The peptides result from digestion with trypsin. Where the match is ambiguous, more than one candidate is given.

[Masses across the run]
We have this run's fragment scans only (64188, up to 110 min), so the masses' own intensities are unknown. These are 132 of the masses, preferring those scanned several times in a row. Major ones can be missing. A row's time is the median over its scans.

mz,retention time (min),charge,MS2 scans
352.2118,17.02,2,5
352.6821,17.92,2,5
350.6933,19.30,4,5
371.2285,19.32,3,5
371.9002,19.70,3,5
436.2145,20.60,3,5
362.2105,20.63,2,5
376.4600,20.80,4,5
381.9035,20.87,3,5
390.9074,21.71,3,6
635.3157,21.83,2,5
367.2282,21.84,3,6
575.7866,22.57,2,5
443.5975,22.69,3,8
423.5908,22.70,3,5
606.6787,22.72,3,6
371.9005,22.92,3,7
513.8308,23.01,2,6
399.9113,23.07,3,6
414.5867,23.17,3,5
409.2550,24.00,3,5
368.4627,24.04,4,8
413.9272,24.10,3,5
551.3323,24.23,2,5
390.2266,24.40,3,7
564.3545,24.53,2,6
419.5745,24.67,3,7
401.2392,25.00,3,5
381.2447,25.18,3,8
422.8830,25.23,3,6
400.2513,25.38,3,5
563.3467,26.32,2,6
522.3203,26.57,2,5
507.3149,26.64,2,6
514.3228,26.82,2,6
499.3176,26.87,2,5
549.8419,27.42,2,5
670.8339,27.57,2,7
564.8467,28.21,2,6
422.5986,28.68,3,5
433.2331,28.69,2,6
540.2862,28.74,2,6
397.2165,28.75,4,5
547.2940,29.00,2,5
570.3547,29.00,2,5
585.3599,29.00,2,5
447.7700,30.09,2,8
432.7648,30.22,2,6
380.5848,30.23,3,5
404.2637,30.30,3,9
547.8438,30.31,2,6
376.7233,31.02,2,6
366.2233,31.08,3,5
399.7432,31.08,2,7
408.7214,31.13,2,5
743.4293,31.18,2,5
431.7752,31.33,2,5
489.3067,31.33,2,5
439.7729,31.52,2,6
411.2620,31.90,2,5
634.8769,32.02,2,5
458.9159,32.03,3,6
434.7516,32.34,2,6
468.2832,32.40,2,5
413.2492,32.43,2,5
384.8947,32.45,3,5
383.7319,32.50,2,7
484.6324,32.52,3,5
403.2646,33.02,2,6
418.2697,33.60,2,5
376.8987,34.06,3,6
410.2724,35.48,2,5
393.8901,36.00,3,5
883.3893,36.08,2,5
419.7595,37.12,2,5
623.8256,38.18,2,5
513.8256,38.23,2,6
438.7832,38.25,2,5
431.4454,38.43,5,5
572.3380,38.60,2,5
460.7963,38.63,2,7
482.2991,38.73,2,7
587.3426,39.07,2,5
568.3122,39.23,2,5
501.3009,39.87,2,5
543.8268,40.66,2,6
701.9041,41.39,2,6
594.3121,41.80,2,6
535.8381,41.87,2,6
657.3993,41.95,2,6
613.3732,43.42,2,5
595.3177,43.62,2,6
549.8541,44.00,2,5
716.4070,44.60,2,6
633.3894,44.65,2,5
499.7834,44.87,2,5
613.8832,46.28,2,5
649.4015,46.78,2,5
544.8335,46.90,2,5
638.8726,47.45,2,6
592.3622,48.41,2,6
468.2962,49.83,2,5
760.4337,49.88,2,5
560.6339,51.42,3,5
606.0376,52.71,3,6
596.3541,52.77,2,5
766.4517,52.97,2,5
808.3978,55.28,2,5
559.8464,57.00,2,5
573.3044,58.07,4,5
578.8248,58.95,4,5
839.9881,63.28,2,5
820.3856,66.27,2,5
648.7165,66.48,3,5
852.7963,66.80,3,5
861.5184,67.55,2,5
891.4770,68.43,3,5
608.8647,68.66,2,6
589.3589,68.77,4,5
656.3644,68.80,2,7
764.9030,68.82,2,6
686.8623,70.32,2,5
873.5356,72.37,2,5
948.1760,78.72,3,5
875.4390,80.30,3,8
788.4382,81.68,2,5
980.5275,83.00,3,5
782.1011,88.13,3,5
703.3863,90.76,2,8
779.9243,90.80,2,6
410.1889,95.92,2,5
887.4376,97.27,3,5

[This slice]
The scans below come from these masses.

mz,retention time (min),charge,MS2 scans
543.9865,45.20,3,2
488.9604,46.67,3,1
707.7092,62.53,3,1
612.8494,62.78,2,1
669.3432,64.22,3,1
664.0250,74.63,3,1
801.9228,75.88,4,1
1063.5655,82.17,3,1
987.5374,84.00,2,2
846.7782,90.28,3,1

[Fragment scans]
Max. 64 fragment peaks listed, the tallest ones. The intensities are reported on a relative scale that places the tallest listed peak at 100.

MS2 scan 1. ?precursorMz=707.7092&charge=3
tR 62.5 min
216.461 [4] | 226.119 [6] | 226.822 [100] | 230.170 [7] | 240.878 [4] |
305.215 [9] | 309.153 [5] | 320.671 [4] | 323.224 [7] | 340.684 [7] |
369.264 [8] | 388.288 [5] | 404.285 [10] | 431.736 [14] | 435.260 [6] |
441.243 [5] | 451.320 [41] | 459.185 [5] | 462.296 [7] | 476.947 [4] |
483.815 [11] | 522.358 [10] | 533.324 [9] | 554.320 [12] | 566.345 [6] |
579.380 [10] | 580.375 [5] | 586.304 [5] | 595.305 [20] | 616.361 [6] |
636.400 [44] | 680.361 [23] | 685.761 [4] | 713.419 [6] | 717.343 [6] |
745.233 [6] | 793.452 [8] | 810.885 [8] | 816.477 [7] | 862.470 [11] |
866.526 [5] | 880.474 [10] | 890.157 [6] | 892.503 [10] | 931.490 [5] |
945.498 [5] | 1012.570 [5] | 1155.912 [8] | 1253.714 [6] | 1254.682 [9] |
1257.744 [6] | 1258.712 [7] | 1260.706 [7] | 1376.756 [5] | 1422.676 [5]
Plausible peptides:
1. [TMTpro]-VEM[Oxidation]ISFSEGNAGGAK[TMTpro] [65%]
2. [TMTpro]-VEM[Oxidation]LSFSEGNAGGAK[TMTpro] [35%]
Leucine and isoleucine cannot be told apart here.
Peak annotations, taking the likeliest candidate: y1 = 451.32 | y2 = 522.36 | y3 = 579.38 | y4 = 636.40 | b1 = 404.29 | b2 = 533.32 | b3 = 680.36 | b4 = 793.45 | b5 = 880.47 | b3-CH4SO = 616.36 | b5-CH4SO = 816.48 | b5-H2O = 862.47 | tag ion = 305.22

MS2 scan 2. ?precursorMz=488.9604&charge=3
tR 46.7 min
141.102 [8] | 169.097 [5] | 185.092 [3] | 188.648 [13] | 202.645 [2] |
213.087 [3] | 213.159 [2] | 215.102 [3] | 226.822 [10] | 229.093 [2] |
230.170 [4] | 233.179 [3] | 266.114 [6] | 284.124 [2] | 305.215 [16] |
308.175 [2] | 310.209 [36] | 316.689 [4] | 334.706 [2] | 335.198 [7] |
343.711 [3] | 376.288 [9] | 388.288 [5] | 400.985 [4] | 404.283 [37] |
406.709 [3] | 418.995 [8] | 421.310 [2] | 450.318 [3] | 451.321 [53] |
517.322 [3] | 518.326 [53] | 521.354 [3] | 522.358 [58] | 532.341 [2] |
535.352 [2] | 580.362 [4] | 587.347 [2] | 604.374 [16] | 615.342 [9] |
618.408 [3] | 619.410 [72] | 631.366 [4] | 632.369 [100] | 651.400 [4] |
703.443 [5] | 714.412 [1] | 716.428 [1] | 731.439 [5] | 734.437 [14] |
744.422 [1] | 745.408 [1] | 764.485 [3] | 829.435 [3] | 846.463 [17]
Plausible peptides:
1. [TMTpro]-VNNVDPAK[TMTpro] [99%]
Peak annotations: y1 = 451.32 | y2 = 522.36 | y3 = 619.41 | y3^2 = 310.21 | y4 = 734.44 | b1 = 404.28 | b2 = 518.33 | b3 = 632.37 | b4 = 731.44 | b5 = 846.46 | y4-H2O = 716.43 | b3-NH3 = 615.34 | b4-NH3 = 714.41 | b5-NH3 = 829.44 | a1 = 376.29 | a3 = 604.37 | a4 = 703.44 | int(PA-CO) = 141.10 | int(PA) = 169.10 | int(DP-CO) = 185.09 | int(DP) = 213.09 | int(VD) = 215.10 | int(NN) = 229.09 | int(DPA) = 284.12 | tag ion = 305.22

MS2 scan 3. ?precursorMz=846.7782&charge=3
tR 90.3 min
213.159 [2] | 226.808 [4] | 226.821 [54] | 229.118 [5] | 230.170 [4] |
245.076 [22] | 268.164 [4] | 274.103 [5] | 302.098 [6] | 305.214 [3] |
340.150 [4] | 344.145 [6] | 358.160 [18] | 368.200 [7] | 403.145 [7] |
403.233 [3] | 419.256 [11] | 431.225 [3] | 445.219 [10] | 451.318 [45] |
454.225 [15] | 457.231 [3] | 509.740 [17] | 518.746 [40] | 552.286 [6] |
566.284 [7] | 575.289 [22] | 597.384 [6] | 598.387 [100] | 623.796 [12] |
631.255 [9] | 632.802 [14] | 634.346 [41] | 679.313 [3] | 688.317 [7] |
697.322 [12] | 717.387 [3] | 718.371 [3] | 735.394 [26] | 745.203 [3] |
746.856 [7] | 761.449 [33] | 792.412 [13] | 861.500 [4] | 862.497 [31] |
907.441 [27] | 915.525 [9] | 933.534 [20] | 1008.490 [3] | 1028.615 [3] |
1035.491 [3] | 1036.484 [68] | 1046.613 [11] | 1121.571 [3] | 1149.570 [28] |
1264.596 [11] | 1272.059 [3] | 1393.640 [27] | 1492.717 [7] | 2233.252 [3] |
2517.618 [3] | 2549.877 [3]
Plausible peptides:
1. [TMTpro]-NSQTGDEIDEVLATYFK[TMTpro] [99%]
Peak annotations: y1 = 451.32 | y2 = 598.39 | y3 = 761.45 | y4 = 862.50 | y5 = 933.53 | y6 = 1046.61 | b1 = 419.26 | b3 = 634.35 | b4 = 735.39 | b5 = 792.41 | b6 = 907.44 | b7 = 1036.48 | b8 = 1149.57 | b9 = 1264.60 | b10 = 1393.64 | b11 = 1492.72 | y5-H2O = 915.53 | y6-H2O = 1028.62 | b4-H2O = 717.39 | b4-NH3 = 718.37 | a7 = 1008.49 | a8 = 1121.57 | int(VL) = 213.16 | int(ID) = 229.12 | int(DE) = 245.08 | int(TGD) = 274.10 | int(GDE) = 302.10 | int(DEI-H2O) = 340.15 | int(DEV) = 344.15 | int(DEI) = 358.16 | int(TGDE) = 403.15 | int(IDEV) = 457.23 | tag ion = 305.21

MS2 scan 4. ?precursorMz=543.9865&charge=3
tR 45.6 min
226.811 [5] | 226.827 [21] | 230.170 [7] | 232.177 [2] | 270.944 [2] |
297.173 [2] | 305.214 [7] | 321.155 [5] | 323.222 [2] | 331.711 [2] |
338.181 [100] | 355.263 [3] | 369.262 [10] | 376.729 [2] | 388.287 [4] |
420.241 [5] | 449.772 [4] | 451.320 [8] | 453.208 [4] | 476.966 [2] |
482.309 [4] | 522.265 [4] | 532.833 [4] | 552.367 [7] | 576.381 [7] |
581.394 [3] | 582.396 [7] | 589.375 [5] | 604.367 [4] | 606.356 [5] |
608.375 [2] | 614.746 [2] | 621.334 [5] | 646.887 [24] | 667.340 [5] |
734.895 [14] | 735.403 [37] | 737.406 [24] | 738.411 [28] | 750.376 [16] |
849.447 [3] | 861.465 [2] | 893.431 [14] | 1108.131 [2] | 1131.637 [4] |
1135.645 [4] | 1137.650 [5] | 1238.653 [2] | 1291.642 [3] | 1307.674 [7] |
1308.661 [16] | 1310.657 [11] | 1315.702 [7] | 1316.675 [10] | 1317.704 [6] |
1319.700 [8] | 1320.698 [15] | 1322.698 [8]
Plausible peptides:
1. [TMTpro]-K[TMTpro]PETIN[Deamidated]YR [98%]
Peak annotations: y2 = 338.18 | y3 = 453.21 | y5 = 667.34 | y7 = 893.43 | b1^2 = 369.26 | b3^2 = 482.31 | b4^2 = 532.83 | b5^2 = 589.38 | b6^2 = 646.89 | y2-NH3 = 321.16 | tag ion = 305.21

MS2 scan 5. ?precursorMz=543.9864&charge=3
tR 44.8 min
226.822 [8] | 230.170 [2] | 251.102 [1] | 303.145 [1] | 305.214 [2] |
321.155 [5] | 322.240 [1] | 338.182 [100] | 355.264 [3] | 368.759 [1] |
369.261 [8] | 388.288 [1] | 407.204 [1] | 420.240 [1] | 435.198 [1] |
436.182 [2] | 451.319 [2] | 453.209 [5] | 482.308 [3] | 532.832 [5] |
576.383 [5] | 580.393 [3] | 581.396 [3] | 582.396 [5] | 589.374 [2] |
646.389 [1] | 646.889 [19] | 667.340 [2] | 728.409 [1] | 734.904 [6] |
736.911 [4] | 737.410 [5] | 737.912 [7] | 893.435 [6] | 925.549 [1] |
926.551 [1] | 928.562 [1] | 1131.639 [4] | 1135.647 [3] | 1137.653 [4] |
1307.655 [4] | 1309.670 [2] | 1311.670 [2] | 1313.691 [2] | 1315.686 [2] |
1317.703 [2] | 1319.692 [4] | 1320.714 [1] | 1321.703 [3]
The same precursor as scan 4. The peaks in common include that scan's b3^2, b4^2, b5^2, b6^2, y2, y3, y5 and y7.
Plausible peptides:
1. [TMTpro]-K[TMTpro]PETIN[Deamidated]YR [99%]
Peak annotations: y2 = 338.18 | y3 = 453.21 | y5 = 667.34 | y7 = 893.44 | b1^2 = 369.26 | b3^2 = 482.31 | b4^2 = 532.83 | b5^2 = 589.37 | b6^2 = 646.89 | y2-NH3 = 321.16 | y3-H2O = 435.20 | y3-NH3 = 436.18 | tag ion = 305.21

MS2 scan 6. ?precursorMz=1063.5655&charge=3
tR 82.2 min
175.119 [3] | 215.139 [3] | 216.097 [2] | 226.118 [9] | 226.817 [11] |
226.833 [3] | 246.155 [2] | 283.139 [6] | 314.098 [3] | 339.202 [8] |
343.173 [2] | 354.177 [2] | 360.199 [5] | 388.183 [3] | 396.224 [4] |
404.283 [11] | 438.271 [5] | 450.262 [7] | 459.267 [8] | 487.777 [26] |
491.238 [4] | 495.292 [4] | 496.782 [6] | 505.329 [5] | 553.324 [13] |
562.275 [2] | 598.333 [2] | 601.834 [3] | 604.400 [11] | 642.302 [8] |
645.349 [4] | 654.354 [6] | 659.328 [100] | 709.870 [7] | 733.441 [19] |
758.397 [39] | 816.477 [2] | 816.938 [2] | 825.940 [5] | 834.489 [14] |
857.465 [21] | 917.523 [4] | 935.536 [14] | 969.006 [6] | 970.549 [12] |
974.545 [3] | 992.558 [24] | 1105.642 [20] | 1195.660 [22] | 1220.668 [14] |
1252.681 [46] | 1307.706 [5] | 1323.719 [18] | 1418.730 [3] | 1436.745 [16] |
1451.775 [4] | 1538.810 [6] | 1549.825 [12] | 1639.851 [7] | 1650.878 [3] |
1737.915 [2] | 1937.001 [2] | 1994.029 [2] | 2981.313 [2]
Plausible peptides:
1. [TMTpro]-VTVETTGIDSEITSQAGPQLVVPAMNAR [99%]
Peak annotations: y1 = 175.12 | y2 = 246.16 | y3 = 360.20 | y4 = 491.24 | y5 = 562.28 | y6 = 659.33 | y7 = 758.40 | y8 = 857.47 | y9 = 970.55 | y11 = 1195.66 | y11^2 = 598.33 | y12 = 1252.68 | y13 = 1323.72 | y14 = 1451.78 | y15 = 1538.81 | y16 = 1639.85 | b1 = 404.28 | b2 = 505.33 | b3 = 604.40 | b4 = 733.44 | b5 = 834.49 | b6 = 935.54 | b7 = 992.56 | b8 = 1105.64 | b9 = 1220.67 | b10 = 1307.71 | b11 = 1436.75 | b12 = 1549.83 | b13 = 1650.88 | b14 = 1737.92 | b16 = 1937.00 | b17 = 1994.03 | y3-NH3 = 343.17 | y6-NH3 = 642.30 | b5-H2O = 816.48 | b6-H2O = 917.52 | b7-H2O = 974.55 | b11-H2O = 1418.73 | int(IT) = 215.14 | int(SQ) = 216.10 | int(PQ) = 226.12 | int(GPQ) = 283.14 | int(PQL) = 339.20 | int(QAGP) = 354.18 | int(TSQA) = 388.18 | int(GPQL) = 396.22 | int(PQLV) = 438.27

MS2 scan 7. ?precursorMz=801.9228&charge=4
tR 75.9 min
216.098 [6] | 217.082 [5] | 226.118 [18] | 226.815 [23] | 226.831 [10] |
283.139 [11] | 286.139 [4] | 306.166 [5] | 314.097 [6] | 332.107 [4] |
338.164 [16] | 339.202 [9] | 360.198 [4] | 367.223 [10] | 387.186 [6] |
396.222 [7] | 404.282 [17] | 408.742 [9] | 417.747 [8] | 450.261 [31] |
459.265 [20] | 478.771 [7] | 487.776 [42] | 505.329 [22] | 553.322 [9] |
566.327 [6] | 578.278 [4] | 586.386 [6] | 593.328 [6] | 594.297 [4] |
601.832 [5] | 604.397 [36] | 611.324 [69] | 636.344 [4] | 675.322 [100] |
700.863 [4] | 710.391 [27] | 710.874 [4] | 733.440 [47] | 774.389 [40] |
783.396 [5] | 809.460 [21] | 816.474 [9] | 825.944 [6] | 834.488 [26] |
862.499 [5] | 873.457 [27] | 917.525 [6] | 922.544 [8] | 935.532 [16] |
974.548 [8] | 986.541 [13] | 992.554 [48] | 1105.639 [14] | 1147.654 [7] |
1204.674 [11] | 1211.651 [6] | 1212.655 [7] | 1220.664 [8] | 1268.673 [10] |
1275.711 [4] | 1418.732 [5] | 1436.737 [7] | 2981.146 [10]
Compared with scan 6, the neutral mass is about 15.99 Da heavier. The peaks in common include that scan's b4, b5, b6, b7, b8, b9, b11 and y3. Shifted by that mass: scan 6's y6 to 675.32, y7 to 774.39, y8 to 873.46, y9 to 986.54, y11 to 1211.65.
Plausible peptides:
1. [TMTpro]-VTVETTGIDSEITSQAGPQLVVPAM[Oxidation]NAR [99%]
Peak annotations: y3 = 360.20 | y6 = 675.32 | y6^2 = 338.16 | y7 = 774.39 | y8 = 873.46 | y9 = 986.54 | y11 = 1211.65 | y12 = 1268.67 | b1 = 404.28 | b2 = 505.33 | b3 = 604.40 | b4 = 733.44 | b5 = 834.49 | b6 = 935.53 | b7 = 992.55 | b8 = 1105.64 | b9 = 1220.66 | b11 = 1436.74 | y6-CH4SO = 611.32 | y6-CH4SO^2 = 306.17 | y7-CH4SO = 710.39 | y8-CH4SO = 809.46 | y9-CH4SO = 922.54 | y11-CH4SO = 1147.65 | y12-CH4SO = 1204.67 | y13-CH4SO = 1275.71 | b3-H2O = 586.39 | b5-H2O = 816.47 | b6-H2O = 917.53 | b7-H2O = 974.55 | b11-H2O = 1418.73 | int(SQ) = 216.10 | int(SE) = 217.08 | int(PQ) = 226.12 | int(GPQ) = 283.14 | int(GID) = 286.14 | int(DSE-H2O) = 314.10 | int(DSE) = 332.11 | int(PQL) = 339.20 | int(TGID) = 387.19 | int(GPQL) = 396.22 | y11+i = 1212.66

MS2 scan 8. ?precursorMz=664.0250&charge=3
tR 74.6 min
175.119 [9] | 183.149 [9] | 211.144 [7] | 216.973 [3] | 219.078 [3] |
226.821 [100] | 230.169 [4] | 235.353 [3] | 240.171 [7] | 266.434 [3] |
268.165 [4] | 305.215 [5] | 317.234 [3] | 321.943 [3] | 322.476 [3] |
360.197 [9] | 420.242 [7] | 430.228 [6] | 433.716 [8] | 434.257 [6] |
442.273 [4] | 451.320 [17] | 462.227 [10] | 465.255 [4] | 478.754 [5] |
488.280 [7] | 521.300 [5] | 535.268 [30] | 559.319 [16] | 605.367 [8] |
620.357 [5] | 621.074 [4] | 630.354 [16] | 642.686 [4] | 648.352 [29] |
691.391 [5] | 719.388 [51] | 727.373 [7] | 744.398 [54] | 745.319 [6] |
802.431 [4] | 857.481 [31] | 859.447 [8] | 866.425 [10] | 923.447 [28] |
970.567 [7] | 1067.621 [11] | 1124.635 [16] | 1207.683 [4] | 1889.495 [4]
Plausible peptides:
1. [TMTpro]-DDIAM[Oxidation]GPLINAAALER [99%]
Peak annotations: y1 = 175.12 | y4 = 488.28 | y5 = 559.32 | y6 = 630.35 | y7 = 744.40 | y8 = 857.48 | y9 = 970.57 | y10 = 1067.62 | y11 = 1124.64 | b1 = 420.24 | b2 = 535.27 | b3 = 648.35 | b4 = 719.39 | b5 = 866.43 | b6 = 923.45 | y7-NH3 = 727.37 | y12-CH4SO = 1207.68 | b5-CH4SO = 802.43 | b6-CH4SO = 859.45 | a3 = 620.36 | a4 = 691.39 | int(PL-CO) = 183.15 | int(PL) = 211.14 | int(AM[Oxidation]) = 219.08 | int(GPL) = 268.17 | tag ion = 305.22

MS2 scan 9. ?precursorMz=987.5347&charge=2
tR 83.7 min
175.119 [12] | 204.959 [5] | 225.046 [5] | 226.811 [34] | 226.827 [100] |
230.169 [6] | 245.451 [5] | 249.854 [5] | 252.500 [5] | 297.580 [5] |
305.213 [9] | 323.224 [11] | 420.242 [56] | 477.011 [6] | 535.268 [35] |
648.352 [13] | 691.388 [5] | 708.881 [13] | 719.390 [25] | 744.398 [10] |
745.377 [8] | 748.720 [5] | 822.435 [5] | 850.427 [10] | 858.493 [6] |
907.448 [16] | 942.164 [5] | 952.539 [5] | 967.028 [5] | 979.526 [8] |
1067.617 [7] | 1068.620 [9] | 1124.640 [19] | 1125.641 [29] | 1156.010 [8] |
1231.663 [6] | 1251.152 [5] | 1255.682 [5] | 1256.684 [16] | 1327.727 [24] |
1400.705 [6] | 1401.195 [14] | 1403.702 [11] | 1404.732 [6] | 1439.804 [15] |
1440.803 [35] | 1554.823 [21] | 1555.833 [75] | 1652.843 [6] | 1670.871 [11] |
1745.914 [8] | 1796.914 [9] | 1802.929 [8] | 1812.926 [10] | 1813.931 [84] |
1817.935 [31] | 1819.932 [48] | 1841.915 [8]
Against scan 8, this peptide measures about 16.00 Da lighter. The peaks in common include that scan's b1, b2, b3, b4, y1, y7, y10 and y11. Shifted by that mass: that scan's b5 to 850.43, b6 to 907.45.
Plausible peptides:
1. [TMTpro]-DDIAMGPLINAAALER [99%]
Peak annotations: y1 = 175.12 | y7 = 744.40 | y10 = 1067.62 | y11 = 1124.64 | y12 = 1255.68 | y14 = 1439.80 | y15 = 1554.82 | b1 = 420.24 | b2 = 535.27 | b3 = 648.35 | b4 = 719.39 | b5 = 850.43 | b6 = 907.45 | a5 = 822.44 | tag ion = 305.21 | y10+i = 1068.62

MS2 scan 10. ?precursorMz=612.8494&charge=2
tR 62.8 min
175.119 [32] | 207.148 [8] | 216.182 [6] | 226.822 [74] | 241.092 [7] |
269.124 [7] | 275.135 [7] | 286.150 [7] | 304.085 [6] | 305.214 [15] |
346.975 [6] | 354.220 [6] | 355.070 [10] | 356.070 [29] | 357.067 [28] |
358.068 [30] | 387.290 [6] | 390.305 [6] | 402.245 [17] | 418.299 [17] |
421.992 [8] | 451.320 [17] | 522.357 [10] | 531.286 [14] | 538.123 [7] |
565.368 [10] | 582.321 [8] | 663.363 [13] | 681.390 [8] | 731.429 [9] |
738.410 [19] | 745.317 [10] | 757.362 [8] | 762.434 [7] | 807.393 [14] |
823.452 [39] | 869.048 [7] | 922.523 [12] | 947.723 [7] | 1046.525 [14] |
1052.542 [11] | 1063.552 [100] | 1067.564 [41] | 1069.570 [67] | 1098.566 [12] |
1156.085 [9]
Plausible peptides:
1. [TMTpro]-LFEEVQR [90%]
Peak annotations: y1 = 175.12 | y3 = 402.25 | y4 = 531.29 | y6 = 807.39 | b1 = 418.30 | b2 = 565.37 | b4 = 823.45 | b5 = 922.52 | y2-NH3 = 286.15 | a1 = 390.31 | tag ion = 305.21

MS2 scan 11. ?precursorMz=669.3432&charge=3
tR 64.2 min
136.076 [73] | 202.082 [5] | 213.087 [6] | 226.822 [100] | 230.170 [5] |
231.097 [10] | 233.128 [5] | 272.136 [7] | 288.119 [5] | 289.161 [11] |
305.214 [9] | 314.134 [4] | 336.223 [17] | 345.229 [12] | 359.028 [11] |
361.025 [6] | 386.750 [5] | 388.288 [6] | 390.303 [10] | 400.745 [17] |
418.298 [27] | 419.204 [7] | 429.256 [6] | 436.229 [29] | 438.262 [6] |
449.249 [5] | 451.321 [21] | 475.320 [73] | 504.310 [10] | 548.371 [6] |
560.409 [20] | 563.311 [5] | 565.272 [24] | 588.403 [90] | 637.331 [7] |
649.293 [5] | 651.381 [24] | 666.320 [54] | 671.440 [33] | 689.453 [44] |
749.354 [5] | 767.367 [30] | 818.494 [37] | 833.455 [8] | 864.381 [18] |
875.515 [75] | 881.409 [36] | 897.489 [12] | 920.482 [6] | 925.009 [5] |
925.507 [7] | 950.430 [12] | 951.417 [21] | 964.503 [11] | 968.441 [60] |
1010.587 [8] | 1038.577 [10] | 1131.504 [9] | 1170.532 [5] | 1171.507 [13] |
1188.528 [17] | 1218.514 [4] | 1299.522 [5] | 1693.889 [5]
Plausible peptides:
1. [TMTpro]-LGITEGYSNTTEFNR [99%]
Peak annotations: y2 = 289.16 | y3 = 436.23 | y4 = 565.27 | y5 = 666.32 | y6 = 767.37 | y7 = 881.41 | y8 = 968.44 | y9 = 1131.50 | y10 = 1188.53 | b1 = 418.30 | b2 = 475.32 | b3 = 588.40 | b4 = 689.45 | b5 = 818.49 | b6 = 875.52 | b7 = 1038.58 | y2-NH3 = 272.14 | y3-NH3 = 419.20 | y5-NH3 = 649.29 | y6-H2O = 749.35 | y7-NH3 = 864.38 | y8-H2O = 950.43 | y8-NH3 = 951.42 | y10-NH3 = 1171.51 | b4-H2O = 671.44 | a1 = 390.30 | a3 = 560.41 | a7 = 1010.59 | int(SN) = 202.08 | int(TE-H2O) = 213.09 | int(TE) = 231.10 | int(TEG) = 288.12 | immonium Y = 136.08 | tag ion = 305.21

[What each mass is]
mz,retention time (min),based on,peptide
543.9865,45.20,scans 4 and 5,[TMTpro]-K[TMTpro]PETIN[Deamidated]YR
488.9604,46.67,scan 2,[TMTpro]-VNNVDPAK[TMTpro]
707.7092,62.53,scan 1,[TMTpro]-VEM[Oxidation]ISFSEGNAGGAK[TMTpro] (I or L uncertain)
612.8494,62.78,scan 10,[TMTpro]-LFEEVQR
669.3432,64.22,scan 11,[TMTpro]-LGITEGYSNTTEFNR
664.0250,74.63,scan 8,[TMTpro]-DDIAM[Oxidation]GPLINAAALER
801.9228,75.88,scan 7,[TMTpro]-VTVETTGIDSEITSQAGPQLVVPAM[Oxidation]NAR
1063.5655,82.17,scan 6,[TMTpro]-VTVETTGIDSEITSQAGPQLVVPAMNAR
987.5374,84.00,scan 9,[TMTpro]-DDIAMGPLINAAALER
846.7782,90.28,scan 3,[TMTpro]-NSQTGDEIDEVLATYFK[TMTpro]